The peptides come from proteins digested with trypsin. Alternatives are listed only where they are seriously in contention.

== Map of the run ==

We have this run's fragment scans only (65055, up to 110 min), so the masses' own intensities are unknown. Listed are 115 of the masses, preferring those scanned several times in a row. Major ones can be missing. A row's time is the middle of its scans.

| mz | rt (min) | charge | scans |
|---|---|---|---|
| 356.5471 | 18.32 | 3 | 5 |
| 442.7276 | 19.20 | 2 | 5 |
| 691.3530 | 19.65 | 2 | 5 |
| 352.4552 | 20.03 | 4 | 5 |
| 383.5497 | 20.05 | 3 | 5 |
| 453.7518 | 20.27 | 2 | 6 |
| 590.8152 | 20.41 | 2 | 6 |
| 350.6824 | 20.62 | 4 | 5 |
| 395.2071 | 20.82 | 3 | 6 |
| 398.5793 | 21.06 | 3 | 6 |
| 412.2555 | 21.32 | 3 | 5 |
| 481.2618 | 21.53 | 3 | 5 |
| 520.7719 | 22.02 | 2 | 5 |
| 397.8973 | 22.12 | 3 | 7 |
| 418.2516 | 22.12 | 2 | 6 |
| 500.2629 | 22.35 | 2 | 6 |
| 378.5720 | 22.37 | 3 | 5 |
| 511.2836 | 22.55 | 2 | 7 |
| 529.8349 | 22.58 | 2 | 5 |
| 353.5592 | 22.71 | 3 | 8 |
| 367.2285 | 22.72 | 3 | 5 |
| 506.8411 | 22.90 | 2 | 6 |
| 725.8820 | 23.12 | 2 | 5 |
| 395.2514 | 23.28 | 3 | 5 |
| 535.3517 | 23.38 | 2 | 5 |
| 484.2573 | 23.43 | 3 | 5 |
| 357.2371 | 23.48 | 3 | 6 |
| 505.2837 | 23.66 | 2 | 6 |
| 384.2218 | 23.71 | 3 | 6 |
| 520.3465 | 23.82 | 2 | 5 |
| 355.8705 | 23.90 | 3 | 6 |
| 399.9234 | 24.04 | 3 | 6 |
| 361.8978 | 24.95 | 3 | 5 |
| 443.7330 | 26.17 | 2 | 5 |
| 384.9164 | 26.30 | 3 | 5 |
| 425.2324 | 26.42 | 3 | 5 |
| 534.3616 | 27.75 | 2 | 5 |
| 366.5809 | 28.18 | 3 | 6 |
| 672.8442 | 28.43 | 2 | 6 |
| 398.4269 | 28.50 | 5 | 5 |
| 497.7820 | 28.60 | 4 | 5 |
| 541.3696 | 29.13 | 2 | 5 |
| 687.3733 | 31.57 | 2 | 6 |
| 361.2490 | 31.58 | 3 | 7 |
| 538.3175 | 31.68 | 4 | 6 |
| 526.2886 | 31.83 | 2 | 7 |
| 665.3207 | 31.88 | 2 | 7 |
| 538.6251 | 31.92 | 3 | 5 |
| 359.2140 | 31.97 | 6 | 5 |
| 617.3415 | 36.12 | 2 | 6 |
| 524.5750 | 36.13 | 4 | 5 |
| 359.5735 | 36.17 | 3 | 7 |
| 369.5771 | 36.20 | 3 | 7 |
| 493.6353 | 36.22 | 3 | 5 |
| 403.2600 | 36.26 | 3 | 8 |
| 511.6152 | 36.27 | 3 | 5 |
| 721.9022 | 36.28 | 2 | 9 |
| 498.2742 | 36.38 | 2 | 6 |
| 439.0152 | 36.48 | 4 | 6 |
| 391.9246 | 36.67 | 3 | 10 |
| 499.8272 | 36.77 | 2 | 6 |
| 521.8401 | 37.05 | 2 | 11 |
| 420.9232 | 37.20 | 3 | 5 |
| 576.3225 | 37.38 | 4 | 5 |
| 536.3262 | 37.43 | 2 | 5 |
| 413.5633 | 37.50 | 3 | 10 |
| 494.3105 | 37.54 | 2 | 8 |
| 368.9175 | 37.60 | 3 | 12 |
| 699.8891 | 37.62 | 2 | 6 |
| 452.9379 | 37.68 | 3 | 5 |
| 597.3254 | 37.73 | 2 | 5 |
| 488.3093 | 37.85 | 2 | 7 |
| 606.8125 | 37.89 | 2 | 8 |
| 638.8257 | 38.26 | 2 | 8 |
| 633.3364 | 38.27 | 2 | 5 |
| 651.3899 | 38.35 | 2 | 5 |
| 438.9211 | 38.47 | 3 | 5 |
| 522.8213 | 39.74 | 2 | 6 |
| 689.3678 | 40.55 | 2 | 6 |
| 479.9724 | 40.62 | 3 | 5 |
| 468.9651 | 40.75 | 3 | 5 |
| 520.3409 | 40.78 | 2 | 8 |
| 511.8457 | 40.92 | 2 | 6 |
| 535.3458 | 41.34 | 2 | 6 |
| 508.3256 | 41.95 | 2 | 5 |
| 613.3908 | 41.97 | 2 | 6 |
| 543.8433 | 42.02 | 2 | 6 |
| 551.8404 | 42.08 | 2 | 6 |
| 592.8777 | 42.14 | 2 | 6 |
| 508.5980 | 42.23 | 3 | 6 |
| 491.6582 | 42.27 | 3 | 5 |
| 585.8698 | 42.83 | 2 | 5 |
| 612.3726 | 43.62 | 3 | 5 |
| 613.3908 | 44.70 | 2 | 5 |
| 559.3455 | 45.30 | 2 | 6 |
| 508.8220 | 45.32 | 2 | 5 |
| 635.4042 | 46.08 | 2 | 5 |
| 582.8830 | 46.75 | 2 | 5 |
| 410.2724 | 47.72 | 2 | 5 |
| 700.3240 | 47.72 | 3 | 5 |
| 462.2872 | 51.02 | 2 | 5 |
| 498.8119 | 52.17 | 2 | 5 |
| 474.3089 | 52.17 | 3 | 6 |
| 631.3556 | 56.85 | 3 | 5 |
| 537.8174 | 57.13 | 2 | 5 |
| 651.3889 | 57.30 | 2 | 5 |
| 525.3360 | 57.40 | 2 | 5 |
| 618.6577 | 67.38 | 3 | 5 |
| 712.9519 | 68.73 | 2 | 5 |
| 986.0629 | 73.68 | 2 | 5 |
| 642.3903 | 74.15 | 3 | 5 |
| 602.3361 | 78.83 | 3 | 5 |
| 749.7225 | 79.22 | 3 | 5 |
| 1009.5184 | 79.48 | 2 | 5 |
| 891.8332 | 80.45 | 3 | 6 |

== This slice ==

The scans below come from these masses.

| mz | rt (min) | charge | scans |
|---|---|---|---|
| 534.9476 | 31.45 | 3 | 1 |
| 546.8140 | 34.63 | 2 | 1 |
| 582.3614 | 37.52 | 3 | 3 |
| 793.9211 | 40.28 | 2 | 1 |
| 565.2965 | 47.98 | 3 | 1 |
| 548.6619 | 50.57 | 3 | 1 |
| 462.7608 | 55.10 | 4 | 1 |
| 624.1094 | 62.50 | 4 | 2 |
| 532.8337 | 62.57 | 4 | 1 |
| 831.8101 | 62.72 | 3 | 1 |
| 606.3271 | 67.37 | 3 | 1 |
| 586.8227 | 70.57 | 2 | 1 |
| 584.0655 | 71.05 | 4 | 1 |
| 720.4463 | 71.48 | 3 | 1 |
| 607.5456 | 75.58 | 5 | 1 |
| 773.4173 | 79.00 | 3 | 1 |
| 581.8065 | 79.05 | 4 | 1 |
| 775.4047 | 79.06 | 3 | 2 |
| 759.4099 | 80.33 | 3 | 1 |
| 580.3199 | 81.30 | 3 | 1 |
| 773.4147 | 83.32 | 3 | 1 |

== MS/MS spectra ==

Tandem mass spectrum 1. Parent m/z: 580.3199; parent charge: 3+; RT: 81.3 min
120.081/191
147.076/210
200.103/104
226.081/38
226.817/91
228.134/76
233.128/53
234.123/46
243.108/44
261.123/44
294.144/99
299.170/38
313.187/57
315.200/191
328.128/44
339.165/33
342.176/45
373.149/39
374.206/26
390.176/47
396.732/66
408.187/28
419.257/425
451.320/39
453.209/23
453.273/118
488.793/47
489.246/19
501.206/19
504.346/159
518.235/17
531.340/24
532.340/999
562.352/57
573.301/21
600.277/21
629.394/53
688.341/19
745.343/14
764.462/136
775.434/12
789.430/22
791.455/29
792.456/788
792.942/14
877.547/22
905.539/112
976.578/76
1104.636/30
Sequence: [+304.2071]-NLPYIAQVQNFQ
Posterior probability: 0.99
Ion assignments: {"immonium F": 120.081, "y1": 147.076, "int. AQ": 200.103, "int. QV": 228.134, "int. PY-CO": 233.128, "int. QN": 243.108, "int. PY": 261.123, "y2": 294.144, "int. AQV": 299.170, "int. IAQ": 313.187, "int. VQN": 342.176, "int. LPY": 374.206, "y3-H2O": 390.176, "y3": 408.187, "b1": 419.257, "int. VQNF": 489.246, "a2": 504.346, "y4-H2O": 518.235, "b2": 532.340, "int. PYIAQ": 573.301, "b3": 629.394, "a4": 764.462, "b4-NH3": 775.434, "b4": 792.456, "a5": 877.547, "b5": 905.539, "b6": 976.578, "b7": 1104.636}

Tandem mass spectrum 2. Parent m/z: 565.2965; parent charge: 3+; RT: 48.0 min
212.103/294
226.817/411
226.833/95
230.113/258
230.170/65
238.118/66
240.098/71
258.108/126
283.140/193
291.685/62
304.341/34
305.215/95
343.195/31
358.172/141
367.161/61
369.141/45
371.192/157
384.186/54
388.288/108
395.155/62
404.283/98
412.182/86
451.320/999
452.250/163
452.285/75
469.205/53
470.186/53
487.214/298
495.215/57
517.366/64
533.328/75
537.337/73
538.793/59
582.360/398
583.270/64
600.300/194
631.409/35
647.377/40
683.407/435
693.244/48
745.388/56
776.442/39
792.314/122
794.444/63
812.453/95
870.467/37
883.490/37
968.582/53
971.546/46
Sequence: TQQEIPNAETMK[+304.2071]
Posterior probability: 0.99
Ion assignments: {"b2-H2O": 212.103, "b2": 230.113, "int. QE-H2O": 240.098, "int. QE": 258.108, "int. PNA": 283.140, "y2(2+)": 291.685, "whole tag": 305.215, "b3": 358.172, "int. QEI": 371.192, "int. PNAE": 412.182, "y1": 451.320, "b4-H2O": 469.205, "b4-NH3": 470.186, "b4": 487.214, "y7-H2O(2+)": 538.793, "y2": 582.360, "b5-NH3": 583.270, "b5": 600.300, "y3": 683.407, "y4-H2O": 794.444, "y4": 812.453, "y5": 883.490}

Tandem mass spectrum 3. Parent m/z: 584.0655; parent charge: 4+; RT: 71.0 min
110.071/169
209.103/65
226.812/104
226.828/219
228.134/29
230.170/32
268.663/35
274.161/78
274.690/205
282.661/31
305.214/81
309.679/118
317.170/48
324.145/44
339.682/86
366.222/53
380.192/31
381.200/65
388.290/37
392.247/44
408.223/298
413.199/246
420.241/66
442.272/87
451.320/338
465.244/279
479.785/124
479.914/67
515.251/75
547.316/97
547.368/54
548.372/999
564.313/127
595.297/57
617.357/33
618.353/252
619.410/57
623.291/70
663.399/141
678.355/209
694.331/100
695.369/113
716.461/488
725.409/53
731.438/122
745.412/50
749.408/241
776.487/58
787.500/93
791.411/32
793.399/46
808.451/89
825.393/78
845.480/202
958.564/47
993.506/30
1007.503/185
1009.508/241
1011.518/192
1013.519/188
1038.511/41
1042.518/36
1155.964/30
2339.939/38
Sequence: [+304.2071]-C[+57.0215]VNM[+15.9949]VADLWHAPAPK[+304.2071]
Posterior probability: 0.99
Ion assignments: {"immonium H": 110.071, "y2(2+)": 274.690, "whole tag": 305.214, "y1": 451.320, "b1": 465.244, "y2": 548.372, "b2": 564.313, "y3": 619.410, "b3": 678.355, "y4": 716.461, "y5": 787.500, "b4": 825.393}

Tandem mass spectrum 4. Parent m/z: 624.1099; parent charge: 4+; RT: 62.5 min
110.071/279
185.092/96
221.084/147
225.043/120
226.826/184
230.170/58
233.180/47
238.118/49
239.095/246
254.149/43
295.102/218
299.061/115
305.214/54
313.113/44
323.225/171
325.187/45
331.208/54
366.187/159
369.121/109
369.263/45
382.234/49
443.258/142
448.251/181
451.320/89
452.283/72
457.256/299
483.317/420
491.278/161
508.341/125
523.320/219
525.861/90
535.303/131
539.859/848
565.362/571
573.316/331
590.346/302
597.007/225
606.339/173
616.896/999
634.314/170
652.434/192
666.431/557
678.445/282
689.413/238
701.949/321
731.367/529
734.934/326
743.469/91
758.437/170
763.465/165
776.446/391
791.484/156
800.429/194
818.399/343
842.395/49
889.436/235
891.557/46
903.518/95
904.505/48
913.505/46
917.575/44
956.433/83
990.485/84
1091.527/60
Sequence: [+304.2071]-K[+304.2071]VEIPGVATTASPSSEVGR
Posterior probability: 0.99
Ion assignments: {"int. PGV": 254.149, "whole tag": 305.214, "int. PGVA": 325.187, "y3": 331.208, "y7(2+)": 366.187, "b1(2+)": 369.263, "b3(2+)": 483.317, "b4(2+)": 539.859, "b6(2+)": 616.896, "y6": 634.314, "b7(2+)": 666.431, "b8(2+)": 701.949, "y7": 731.367, "b9-H2O(2+)": 743.469, "y8": 818.399, "y9": 889.436, "y10": 990.485, "y11": 1091.527}

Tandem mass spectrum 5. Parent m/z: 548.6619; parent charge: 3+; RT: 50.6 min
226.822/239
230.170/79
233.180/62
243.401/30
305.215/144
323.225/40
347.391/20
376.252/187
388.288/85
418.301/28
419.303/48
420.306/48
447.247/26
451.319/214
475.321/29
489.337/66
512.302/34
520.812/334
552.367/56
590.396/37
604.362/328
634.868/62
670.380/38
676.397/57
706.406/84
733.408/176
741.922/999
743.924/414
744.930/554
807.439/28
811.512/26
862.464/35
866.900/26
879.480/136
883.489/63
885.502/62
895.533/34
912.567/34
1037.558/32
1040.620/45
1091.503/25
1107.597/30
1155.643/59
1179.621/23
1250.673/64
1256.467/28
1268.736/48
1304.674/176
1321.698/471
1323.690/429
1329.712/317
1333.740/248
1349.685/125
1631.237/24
Sequence: [+304.2071]-ALDQTGFK[+304.2071]R
Posterior probability: 0.99
Ion assignments: {"whole tag": 305.215, "b1": 376.252, "b2": 489.337, "y6-NH3(2+)": 512.302, "y6(2+)": 520.812, "y2-NH3": 590.396, "b3": 604.362, "y8(2+)": 634.868, "y4": 811.512, "y5-NH3": 895.533, "y5": 912.567, "b7": 1037.558, "y6": 1040.620, "y7": 1155.643, "y8": 1268.736}

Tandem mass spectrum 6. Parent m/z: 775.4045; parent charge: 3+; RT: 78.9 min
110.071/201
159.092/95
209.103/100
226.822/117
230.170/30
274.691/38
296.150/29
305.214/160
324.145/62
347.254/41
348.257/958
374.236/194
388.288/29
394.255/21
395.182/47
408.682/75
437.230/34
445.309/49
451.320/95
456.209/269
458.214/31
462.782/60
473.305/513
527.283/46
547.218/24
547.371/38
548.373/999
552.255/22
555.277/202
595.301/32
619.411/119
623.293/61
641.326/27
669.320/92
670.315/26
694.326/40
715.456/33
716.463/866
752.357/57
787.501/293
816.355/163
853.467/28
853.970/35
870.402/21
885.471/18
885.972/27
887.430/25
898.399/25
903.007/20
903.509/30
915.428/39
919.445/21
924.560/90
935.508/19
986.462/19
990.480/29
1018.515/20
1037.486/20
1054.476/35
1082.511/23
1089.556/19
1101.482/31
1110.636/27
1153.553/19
Relative to scan 3, this peptide measures about 9.04 Da lighter. The peaks in common include scan 3's y1, y2, y2(2+), y3, y4 and y5. Shifted by that mass: that scan's b1 to 456.209, b2 to 555.277, b3 to 669.320, b4 to 816.355.
Sequence: [+304.2071]-C[+47.9847]VNM[+15.9949]VADLWHAPAPK[+304.2071]
Posterior probability: 0.90
Ion assignments: {"immonium H": 110.071, "immonium W": 159.092, "int. HA": 209.103, "y2(2+)": 274.691, "int. WH-CO": 296.150, "whole tag": 305.214, "int. WH": 324.145, "y5(2+)": 394.255, "int. WHA": 395.182, "int. LWH": 437.230, "y1": 451.320, "b1": 456.209, "y6(2+)": 462.782, "a2": 527.283, "y2": 548.373, "int. DLWH": 552.255, "b2": 555.277, "y3": 619.411, "a3": 641.326, "b3": 669.320, "y4": 716.463, "b4-CH4SO": 752.357, "y5": 787.501, "b4": 816.355, "y13-CH4SO(2+)": 853.467, "y13-CH4SO(2+) isotope": 853.970, "y13(2+)": 885.471, "y13(2+) isotope": 885.972, "a5": 887.430, "b5-NH3": 898.399, "b5": 915.428, "y6": 924.560, "b6": 986.462, "b7-CH4SO": 1037.486, "b7": 1101.482, "y7": 1110.636}

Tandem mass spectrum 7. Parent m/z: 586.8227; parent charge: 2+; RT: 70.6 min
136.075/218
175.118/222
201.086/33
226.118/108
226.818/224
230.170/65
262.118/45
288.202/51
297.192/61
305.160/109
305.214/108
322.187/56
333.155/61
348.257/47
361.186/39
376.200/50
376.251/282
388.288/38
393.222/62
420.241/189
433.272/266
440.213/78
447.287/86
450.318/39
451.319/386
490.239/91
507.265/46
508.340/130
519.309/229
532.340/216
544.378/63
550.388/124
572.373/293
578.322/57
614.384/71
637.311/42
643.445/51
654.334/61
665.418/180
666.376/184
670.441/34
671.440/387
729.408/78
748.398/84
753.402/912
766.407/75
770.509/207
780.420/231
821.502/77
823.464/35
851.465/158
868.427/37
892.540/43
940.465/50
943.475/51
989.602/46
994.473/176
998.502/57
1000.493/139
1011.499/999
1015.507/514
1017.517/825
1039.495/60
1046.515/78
Sequence: [+304.2071]-DVFNAFR
Posterior probability: 0.99
Ion assignments: {"y1": 175.118, "y2-NH3": 305.160, "whole tag": 305.214, "y2": 322.187, "int. FNA": 333.155, "int. VFN": 361.186, "y3-NH3": 376.200, "y3": 393.222, "b1": 420.241, "y4-NH3": 490.239, "y4": 507.265, "b2": 519.309, "y5-NH3": 637.311, "y5": 654.334, "b3": 666.376, "y6": 753.402, "b4": 780.420}
Further peaks fit a co-eluting peptide: [+304.2071]-APVVVPAGVDVK[+304.2071] (3+), giving y1 451.319, y2 550.388, b3 572.373, y3 665.418, b4 671.440, b5 770.509, y5 821.502, y6 892.540

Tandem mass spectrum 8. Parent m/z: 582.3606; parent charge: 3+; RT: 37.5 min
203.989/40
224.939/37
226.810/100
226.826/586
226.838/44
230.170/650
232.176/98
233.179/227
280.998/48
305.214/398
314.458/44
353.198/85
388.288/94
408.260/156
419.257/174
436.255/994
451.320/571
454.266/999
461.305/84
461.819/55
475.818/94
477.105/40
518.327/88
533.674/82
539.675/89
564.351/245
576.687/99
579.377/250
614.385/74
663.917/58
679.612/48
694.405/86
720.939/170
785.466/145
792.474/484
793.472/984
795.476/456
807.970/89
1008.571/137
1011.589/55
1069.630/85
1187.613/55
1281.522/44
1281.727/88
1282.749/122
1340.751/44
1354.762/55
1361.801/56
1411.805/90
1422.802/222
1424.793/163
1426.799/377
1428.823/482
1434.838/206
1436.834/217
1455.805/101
Sequence: [+304.2071]-NVK[+304.2071]TDK[+304.2071]Q
Posterior probability: 0.90
Ion assignments: {"whole tag": 305.214, "b1": 419.257, "b3(2+)": 475.818, "b2": 518.327, "prec-NH3(3+)": 576.687, "y2": 579.377, "y5(2+)": 614.385, "y6(2+)": 663.917, "y3": 694.405}

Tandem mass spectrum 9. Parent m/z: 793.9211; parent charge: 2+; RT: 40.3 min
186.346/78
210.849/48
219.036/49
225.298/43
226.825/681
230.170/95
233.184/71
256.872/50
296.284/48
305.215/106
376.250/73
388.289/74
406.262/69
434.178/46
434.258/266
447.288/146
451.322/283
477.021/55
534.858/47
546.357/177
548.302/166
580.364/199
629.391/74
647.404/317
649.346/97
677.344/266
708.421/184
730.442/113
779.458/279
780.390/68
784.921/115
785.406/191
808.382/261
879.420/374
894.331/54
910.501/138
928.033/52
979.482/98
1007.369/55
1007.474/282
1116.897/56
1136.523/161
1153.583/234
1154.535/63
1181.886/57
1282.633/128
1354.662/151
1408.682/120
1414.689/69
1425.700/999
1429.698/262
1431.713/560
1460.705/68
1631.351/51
Sequence: [+304.2071]-ENEMAQEK[+304.2071]
Posterior probability: 0.99
Ion assignments: {"whole tag": 305.215, "a1": 406.262, "b1": 434.258, "y1": 451.322, "b2": 548.302, "y2": 580.364, "a3": 649.346, "b3": 677.344, "y3": 708.421, "y4": 779.458, "a4": 780.390, "prec-H2O(2+)": 784.921, "prec-NH3(2+)": 785.406, "b4": 808.382, "b5": 879.420, "y5": 910.501, "a6": 979.482, "b6": 1007.474, "b7": 1136.523, "y7": 1153.583}

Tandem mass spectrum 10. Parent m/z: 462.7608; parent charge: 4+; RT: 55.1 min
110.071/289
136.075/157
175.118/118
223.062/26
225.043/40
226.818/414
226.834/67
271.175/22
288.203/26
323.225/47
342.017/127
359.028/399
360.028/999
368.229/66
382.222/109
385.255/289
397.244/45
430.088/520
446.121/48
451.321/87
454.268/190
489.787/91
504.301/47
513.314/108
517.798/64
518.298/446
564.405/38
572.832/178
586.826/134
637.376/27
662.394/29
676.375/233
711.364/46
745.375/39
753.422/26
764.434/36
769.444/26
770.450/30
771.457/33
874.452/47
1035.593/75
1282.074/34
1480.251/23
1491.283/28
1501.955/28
Sequence: [+304.2071]-RAFLDAGHYQPLR
Posterior probability: 0.99
Ion assignments: {"immonium H": 110.071, "immonium Y": 136.075, "y1": 175.118, "y2-NH3": 271.175, "y2": 288.203, "y3-NH3": 368.229, "y3": 385.255, "b5(2+)": 454.268, "b6(2+)": 489.787, "y4": 513.314, "b7(2+)": 518.298, "b8(2+)": 586.826, "b3-NH3": 662.394, "y5": 676.375, "b7": 1035.593}

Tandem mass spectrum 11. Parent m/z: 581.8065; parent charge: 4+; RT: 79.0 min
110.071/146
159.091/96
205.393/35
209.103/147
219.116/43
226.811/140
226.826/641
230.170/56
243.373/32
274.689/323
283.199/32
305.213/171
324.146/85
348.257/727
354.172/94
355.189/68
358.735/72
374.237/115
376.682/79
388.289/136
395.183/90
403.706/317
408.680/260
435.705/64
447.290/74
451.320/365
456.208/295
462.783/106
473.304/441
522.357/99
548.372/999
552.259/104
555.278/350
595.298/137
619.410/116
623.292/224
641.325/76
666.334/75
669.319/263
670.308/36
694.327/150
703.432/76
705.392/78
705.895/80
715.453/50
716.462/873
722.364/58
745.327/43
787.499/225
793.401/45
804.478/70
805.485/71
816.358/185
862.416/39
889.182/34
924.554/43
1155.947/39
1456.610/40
The same neutral mass as scan 6, at another charge and at about the same time. Recurring here: scan 6's y1, y2, y2(2+), y3, y4, y5, y6 and y6(2+).
Sequence: [+304.2071]-C[+47.9847]VNM[+15.9949]VADLWHAPAPK[+304.2071]
Posterior probability: 0.90
Ion assignments: {"immonium H": 110.071, "immonium W": 159.091, "int. HA": 209.103, "y2(2+)": 274.689, "whole tag": 305.213, "int. WH": 324.146, "y4(2+)": 358.735, "int. WHA": 395.183, "y1": 451.320, "b1": 456.208, "y6(2+)": 462.783, "y2": 548.372, "int. DLWH": 552.259, "b2": 555.278, "y3": 619.410, "a3": 641.325, "b3": 669.319, "y10(2+)": 705.392, "y10(2+) isotope": 705.895, "y4": 716.462, "y5": 787.499, "b4": 816.358, "y6": 924.554}

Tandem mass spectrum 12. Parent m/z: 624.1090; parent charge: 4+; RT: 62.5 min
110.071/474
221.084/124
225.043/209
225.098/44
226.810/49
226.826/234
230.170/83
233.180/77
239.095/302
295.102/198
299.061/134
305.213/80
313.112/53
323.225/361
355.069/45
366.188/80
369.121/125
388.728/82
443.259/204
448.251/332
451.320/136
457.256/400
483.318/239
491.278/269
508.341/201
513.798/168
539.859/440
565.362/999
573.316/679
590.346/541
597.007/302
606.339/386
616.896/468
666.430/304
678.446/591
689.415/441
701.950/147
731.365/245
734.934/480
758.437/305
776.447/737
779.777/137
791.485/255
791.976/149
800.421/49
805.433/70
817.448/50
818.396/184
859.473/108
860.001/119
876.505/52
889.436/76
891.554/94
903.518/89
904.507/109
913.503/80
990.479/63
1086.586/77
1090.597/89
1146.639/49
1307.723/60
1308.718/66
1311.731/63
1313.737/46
The same precursor as scan 4 and at about the same time. Recurring here: that scan's b6(2+), b7(2+), b8(2+), y7, y7(2+), y8, y9 and y10.
Sequence: [+304.2071]-K[+304.2071]VEIPGVATTASPSSEVGR
Posterior probability: 0.99
Ion assignments: {"whole tag": 305.213, "y7(2+)": 366.188, "b3(2+)": 483.318, "b4(2+)": 539.859, "b6(2+)": 616.896, "b7(2+)": 666.430, "b8(2+)": 701.950, "y7": 731.365, "y8": 818.396, "y9": 889.436, "y10": 990.479}

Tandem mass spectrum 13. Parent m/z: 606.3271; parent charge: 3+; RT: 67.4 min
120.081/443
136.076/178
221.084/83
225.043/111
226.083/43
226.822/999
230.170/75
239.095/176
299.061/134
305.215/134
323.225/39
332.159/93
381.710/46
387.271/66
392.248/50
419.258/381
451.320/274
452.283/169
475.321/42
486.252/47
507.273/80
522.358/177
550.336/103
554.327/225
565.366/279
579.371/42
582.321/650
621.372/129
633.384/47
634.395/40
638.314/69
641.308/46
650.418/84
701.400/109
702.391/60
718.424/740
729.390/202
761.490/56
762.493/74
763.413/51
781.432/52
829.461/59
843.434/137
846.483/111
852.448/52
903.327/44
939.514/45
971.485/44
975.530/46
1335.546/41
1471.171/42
Sequence: [+304.2071]-NYFNQQPAYVLR
Posterior probability: 0.99
Ion assignments: {"immonium F": 120.081, "immonium Y": 136.076, "whole tag": 305.215, "int. PAY": 332.159, "y3": 387.271, "b1": 419.258, "y4": 550.336, "a2": 554.327, "b2": 582.321, "y5": 621.372, "a3": 701.400, "y6": 718.424, "b3": 729.390, "y7-NH3": 829.461, "b4": 843.434, "y7": 846.483, "b5": 971.485}

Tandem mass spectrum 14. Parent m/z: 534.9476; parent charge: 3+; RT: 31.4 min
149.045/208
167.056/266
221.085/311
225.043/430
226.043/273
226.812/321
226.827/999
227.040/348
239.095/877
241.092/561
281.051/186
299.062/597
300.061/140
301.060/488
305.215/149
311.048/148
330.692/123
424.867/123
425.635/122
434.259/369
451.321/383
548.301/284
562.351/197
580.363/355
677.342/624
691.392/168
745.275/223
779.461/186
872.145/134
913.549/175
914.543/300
Relative to scan 9, the neutral mass is about 15.99 Da heavier. Recurring here: that scan's b1, b2, b3, y1, y2 and y4.
Sequence: [+304.2071]-ENEM[+15.9949]AQEK[+304.2071]
Posterior probability: 0.99
Ion assignments: {"whole tag": 305.215, "b1": 434.259, "y1": 451.321, "b2": 548.301, "y2-H2O": 562.351, "y2": 580.363, "b3": 677.342, "y3-NH3": 691.392, "y4": 779.461}

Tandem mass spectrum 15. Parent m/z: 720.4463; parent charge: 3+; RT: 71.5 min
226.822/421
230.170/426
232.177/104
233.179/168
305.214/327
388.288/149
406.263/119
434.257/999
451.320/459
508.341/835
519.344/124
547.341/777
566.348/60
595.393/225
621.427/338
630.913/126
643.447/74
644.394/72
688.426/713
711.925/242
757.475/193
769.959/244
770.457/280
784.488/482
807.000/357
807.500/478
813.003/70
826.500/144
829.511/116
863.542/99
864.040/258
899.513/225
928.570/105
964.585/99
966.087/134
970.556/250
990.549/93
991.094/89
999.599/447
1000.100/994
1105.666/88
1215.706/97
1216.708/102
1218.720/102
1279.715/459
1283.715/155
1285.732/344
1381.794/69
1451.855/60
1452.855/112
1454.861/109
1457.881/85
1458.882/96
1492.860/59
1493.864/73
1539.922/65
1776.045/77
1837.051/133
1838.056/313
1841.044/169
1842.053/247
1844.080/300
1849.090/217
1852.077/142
Sequence: [+304.2071]-ELPIK[+304.2071]ADYIGK[+304.2071]
Posterior probability: 0.99
Ion assignments: {"whole tag": 305.214, "a1": 406.263, "b1": 434.257, "y1": 451.320, "y2": 508.341, "a2": 519.344, "b2": 547.341, "b5(2+)": 595.393, "y3": 621.427, "b6(2+)": 630.913, "int. PIK[+304.2071]": 643.447, "b3": 644.394, "b7(2+)": 688.426, "b4": 757.475, "b8(2+)": 769.959, "b8(2+) isotope": 770.457, "y4": 784.488, "y9(2+)": 807.000, "y9(2+) isotope": 807.500, "b9(2+)": 826.500, "int. PIK[+304.2071]AD": 829.511, "y10(2+)": 863.542, "y5": 899.513, "y6": 970.556}

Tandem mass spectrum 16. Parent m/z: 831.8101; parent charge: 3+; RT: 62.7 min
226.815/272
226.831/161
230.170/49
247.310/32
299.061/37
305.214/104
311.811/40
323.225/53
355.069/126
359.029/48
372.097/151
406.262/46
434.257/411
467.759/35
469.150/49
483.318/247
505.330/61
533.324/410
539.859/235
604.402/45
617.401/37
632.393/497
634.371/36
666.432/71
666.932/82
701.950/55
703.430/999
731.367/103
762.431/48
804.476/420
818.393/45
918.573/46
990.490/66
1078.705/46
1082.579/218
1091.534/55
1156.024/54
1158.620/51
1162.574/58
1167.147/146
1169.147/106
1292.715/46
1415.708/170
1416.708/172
The same neutral mass as scan 12, at another charge and at about the same time. Shared peaks include that scan's b3(2+), b4(2+), b7(2+), b8(2+), y7, y8 and y10.
Sequence: [+304.2071]-K[+304.2071]VEIPGVATTASPSSEVGR
Posterior probability: 0.90
Ion assignments: {"whole tag": 305.214, "b3(2+)": 483.318, "b4(2+)": 539.859, "b7(2+)": 666.432, "b7(2+) isotope": 666.932, "b8(2+)": 701.950, "y7": 731.367, "y8": 818.393, "y10": 990.490, "b4": 1078.705, "y11": 1091.534, "y12": 1162.574, "y15": 1415.708, "y15 isotope": 1416.708}

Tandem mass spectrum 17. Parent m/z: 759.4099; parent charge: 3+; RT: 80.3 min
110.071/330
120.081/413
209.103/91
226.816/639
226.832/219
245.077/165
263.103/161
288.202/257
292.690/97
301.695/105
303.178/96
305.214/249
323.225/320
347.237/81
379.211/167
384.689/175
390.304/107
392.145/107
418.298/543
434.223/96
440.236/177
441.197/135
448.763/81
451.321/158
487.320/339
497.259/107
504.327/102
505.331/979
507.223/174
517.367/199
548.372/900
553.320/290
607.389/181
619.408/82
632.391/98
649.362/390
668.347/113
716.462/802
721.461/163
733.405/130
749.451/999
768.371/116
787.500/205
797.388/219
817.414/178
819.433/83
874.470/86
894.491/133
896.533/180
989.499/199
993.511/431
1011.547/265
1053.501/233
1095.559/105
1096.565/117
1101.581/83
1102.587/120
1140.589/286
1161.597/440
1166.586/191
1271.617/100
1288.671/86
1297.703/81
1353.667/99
Against scan 3, the neutral mass is about 57.03 Da lighter. The peaks in common include scan 3's y1, y2, y3, y4 and y5. Moved by the same mass: that scan's b4 to 768.371.
Sequence: [+304.2071]-CVNM[+15.9949]VADLWHAPAPK[+304.2071]
Posterior probability: 0.99
Ion assignments: {"immonium H": 110.071, "y3-NH3(2+)": 301.695, "whole tag": 305.214, "y1": 451.321, "y2": 548.372, "y3": 619.408, "y4": 716.462, "b4": 768.371, "y5": 787.500, "b7-CH4SO": 989.499, "b7": 1053.501, "b8-CH4SO": 1102.587, "b8": 1166.586, "b9-CH4SO": 1288.671}

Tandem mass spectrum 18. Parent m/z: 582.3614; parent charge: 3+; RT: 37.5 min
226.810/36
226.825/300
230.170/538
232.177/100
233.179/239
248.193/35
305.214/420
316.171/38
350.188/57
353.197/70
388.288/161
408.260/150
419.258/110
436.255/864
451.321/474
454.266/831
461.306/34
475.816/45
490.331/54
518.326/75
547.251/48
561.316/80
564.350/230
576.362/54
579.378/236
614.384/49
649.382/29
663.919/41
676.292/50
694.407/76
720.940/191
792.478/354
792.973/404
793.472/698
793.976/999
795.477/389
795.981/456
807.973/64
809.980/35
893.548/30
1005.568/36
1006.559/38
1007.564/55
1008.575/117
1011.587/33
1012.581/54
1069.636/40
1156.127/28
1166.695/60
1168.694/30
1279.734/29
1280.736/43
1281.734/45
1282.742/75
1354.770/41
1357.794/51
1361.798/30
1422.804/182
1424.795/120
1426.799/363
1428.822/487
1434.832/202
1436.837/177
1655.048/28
Same precursor as scan 8 and at about the same time. The peaks in common include that scan's b1, b2, b3(2+), y2, y3, y5(2+) and y6(2+).
Sequence: [+304.2071]-NVK[+304.2071]TDK[+304.2071]Q
Posterior probability: 0.90
Ion assignments: {"whole tag": 305.214, "b1": 419.258, "b3(2+)": 475.816, "a2": 490.331, "b2": 518.326, "prec-H2O(3+)": 576.362, "y2": 579.378, "y5(2+)": 614.384, "y6(2+)": 663.919, "y3": 694.407, "b5": 1166.695}

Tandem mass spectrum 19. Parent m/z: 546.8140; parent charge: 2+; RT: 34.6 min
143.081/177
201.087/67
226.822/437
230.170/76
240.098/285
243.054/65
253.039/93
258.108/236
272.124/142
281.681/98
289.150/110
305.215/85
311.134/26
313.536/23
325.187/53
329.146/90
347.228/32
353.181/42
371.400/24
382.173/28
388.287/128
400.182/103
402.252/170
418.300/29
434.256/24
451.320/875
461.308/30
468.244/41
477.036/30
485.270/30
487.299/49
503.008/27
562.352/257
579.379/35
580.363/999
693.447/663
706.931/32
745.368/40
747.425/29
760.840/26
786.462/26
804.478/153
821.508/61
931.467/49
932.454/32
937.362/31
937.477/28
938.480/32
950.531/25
Sequence: AAEQLEK[+304.2071]
Posterior probability: 0.98
Ion assignments: {"b2": 143.081, "int. AE": 201.087, "int. EQ-H2O": 240.098, "int. EQ": 258.108, "b3": 272.124, "whole tag": 305.215, "int. AEQ-H2O": 311.134, "int. AEQ": 329.146, "b4-H2O": 382.173, "b4": 400.182, "y4-H2O(2+)": 402.252, "y1": 451.320, "y2-H2O": 562.352, "y2": 580.363, "y3": 693.447, "y4-NH3": 804.478, "y4": 821.508}

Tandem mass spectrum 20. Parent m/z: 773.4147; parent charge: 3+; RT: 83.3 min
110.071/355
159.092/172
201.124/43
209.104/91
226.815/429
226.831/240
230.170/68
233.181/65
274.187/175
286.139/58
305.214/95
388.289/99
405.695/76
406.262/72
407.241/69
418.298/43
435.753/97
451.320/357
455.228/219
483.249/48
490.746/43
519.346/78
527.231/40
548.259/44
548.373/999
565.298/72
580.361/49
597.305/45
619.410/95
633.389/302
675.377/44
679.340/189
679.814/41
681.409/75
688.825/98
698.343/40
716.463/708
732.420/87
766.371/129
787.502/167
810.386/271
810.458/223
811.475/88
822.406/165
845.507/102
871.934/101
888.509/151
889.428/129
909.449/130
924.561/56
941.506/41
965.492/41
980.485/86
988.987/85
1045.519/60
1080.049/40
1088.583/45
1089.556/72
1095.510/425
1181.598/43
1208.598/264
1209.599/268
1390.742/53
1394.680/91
Against scan 3, this peptide measures about 15.01 Da lighter. The peaks in common include scan 3's y1, y2, y3, y4 and y5. Moved by the same mass: that scan's b4 to 810.386.
Sequence: [+304.2071]-C[+57.0215]VN[+0.9840]MVADLWHAPAPK[+304.2071]
Posterior probability: 0.65
Runners-up: another sequence or form (0.35)
Ion assignments: {"immonium H": 110.071, "immonium W": 159.092, "int. HA": 209.104, "int. VAD": 286.139, "whole tag": 305.214, "y1": 451.320, "y2": 548.373, "y3": 619.410, "b3": 679.340, "y4": 716.463, "b10(2+)": 766.371, "y5": 787.502, "b4": 810.386, "b5": 909.449, "y6": 924.561, "b6": 980.485, "b7": 1095.510, "b8": 1208.598, "b8 isotope": 1209.599, "b9": 1394.680}

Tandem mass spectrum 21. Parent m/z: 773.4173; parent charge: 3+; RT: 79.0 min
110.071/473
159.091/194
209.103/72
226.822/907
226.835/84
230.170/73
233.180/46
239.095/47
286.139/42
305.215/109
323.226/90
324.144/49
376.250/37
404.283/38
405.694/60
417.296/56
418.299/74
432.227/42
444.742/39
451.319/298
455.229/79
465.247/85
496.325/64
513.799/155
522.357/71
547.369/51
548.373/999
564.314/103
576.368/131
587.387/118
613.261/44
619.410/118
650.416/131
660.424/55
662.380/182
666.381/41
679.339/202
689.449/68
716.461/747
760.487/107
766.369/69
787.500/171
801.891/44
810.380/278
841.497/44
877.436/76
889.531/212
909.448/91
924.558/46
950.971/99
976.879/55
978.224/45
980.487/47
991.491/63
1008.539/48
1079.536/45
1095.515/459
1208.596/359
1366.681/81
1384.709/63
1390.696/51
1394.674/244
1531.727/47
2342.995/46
Compared with scan 3, this peptide measures about 15.00 Da lighter. The peaks in common include that scan's b1, b2, y1, y2, y3, y4 and y5. Shifted by that mass: scan 3's b4 to 810.380.
Sequence: [+304.2071]-C[+57.0215]VN[+0.9840]MVADLWHAPAPK[+304.2071]
Posterior probability: 0.99
Ion assignments: {"immonium H": 110.071, "immonium W": 159.091, "int. HA": 209.103, "int. VAD": 286.139, "whole tag": 305.215, "int. WH": 324.144, "y1": 451.319, "b1": 465.247, "y2": 548.373, "b2": 564.314, "y3": 619.410, "b3": 679.339, "y4": 716.461, "b10(2+)": 766.369, "y5": 787.500, "b11(2+)": 801.891, "b4": 810.380, "b5": 909.448, "y6": 924.558, "b6": 980.487, "b7": 1095.515, "b8": 1208.596, "a9": 1366.681, "b9": 1394.674, "b10": 1531.727}

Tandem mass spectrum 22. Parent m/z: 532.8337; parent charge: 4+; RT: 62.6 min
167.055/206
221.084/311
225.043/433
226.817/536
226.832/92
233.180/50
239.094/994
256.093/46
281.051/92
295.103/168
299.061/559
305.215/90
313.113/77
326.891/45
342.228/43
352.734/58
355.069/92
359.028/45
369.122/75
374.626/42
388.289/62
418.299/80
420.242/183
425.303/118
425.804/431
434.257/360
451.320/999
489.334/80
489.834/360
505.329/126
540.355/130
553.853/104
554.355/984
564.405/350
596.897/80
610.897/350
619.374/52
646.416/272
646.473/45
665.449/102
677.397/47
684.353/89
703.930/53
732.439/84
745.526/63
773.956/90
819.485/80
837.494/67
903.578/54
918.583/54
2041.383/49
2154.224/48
Sequence: [+304.2071]-LK[+304.2071]QELAN[+0.9840]GTLK[+304.2071]
Posterior probability: 0.99
Ion assignments: {"whole tag": 305.215, "y4-H2O(2+)": 352.734, "b1": 418.299, "b2(2+)": 425.804, "y1": 451.320, "b3(2+)": 489.834, "b4(2+)": 554.355, "y2": 564.405, "b5(2+)": 610.897, "b6(2+)": 646.416, "y3": 665.449, "b7(2+)": 703.930, "b8(2+)": 732.439, "b9-H2O(2+)": 773.956, "y5-H2O": 819.485, "y5": 837.494}

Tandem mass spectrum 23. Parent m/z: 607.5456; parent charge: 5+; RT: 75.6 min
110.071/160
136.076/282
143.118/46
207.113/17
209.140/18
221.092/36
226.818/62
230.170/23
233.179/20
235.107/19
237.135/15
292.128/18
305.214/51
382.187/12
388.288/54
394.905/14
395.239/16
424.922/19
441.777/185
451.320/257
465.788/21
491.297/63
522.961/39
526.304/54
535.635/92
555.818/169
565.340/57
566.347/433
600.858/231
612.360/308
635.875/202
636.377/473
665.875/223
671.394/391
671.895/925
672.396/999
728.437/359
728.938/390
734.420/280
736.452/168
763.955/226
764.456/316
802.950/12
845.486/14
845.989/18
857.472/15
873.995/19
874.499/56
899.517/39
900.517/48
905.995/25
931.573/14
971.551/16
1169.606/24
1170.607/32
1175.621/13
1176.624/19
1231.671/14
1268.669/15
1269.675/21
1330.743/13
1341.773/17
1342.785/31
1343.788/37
Sequence: [+304.2071]-K[+304.2071]EDELPFHVVAYDFGAK[+304.2071]R
Posterior probability: 0.99
Ion assignments: {"immonium H": 110.071, "immonium Y": 136.076, "whole tag": 305.214, "int. PFH": 382.187, "y5(2+)": 441.777, "b3(2+)": 491.297, "y11(3+)": 522.961, "b8(3+)": 535.635, "b4(2+)": 555.818, "b5(2+)": 612.360, "y9(2+)": 665.875, "b7(2+)": 734.420, "b8(2+)": 802.950, "y12(2+)": 857.472, "y13(2+)": 905.995, "y8": 1231.671, "y9": 1330.743}

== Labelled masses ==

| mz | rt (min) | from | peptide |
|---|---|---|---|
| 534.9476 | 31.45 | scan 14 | [+304.2071]-ENEM[+15.9949]AQEK[+304.2071] |
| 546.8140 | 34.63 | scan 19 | AAEQLEK[+304.2071] |
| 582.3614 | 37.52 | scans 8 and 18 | [+304.2071]-NVK[+304.2071]TDK[+304.2071]Q |
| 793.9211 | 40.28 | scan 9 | [+304.2071]-ENEMAQEK[+304.2071] |
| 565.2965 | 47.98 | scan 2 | TQQEIPNAETMK[+304.2071] |
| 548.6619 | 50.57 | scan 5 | [+304.2071]-ALDQTGFK[+304.2071]R |
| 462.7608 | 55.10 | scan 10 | [+304.2071]-RAFLDAGHYQPLR |
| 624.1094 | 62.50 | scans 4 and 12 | [+304.2071]-K[+304.2071]VEIPGVATTASPSSEVGR |
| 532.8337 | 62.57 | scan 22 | [+304.2071]-LK[+304.2071]QELAN[+0.9840]GTLK[+304.2071] |
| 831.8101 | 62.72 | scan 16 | [+304.2071]-K[+304.2071]VEIPGVATTASPSSEVGR |
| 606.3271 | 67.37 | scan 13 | [+304.2071]-NYFNQQPAYVLR |
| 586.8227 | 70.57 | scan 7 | [+304.2071]-DVFNAFR |
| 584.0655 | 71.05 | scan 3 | [+304.2071]-C[+57.0215]VNM[+15.9949]VADLWHAPAPK[+304.2071] |
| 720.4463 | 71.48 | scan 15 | [+304.2071]-ELPIK[+304.2071]ADYIGK[+304.2071] |
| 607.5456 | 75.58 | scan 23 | [+304.2071]-K[+304.2071]EDELPFHVVAYDFGAK[+304.2071]R |
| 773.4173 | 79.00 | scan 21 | [+304.2071]-C[+57.0215]VN[+0.9840]MVADLWHAPAPK[+304.2071] |
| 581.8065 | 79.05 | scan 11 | [+304.2071]-C[+47.9847]VNM[+15.9949]VADLWHAPAPK[+304.2071] |
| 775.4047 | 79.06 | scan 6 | [+304.2071]-C[+47.9847]VNM[+15.9949]VADLWHAPAPK[+304.2071] |
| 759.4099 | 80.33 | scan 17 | [+304.2071]-CVNM[+15.9949]VADLWHAPAPK[+304.2071] |
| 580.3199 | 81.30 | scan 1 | [+304.2071]-NLPYIAQVQNFQ |
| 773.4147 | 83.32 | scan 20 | [+304.2071]-C[+57.0215]VN[+0.9840]MVADLWHAPAPK[+304.2071] (uncertain) |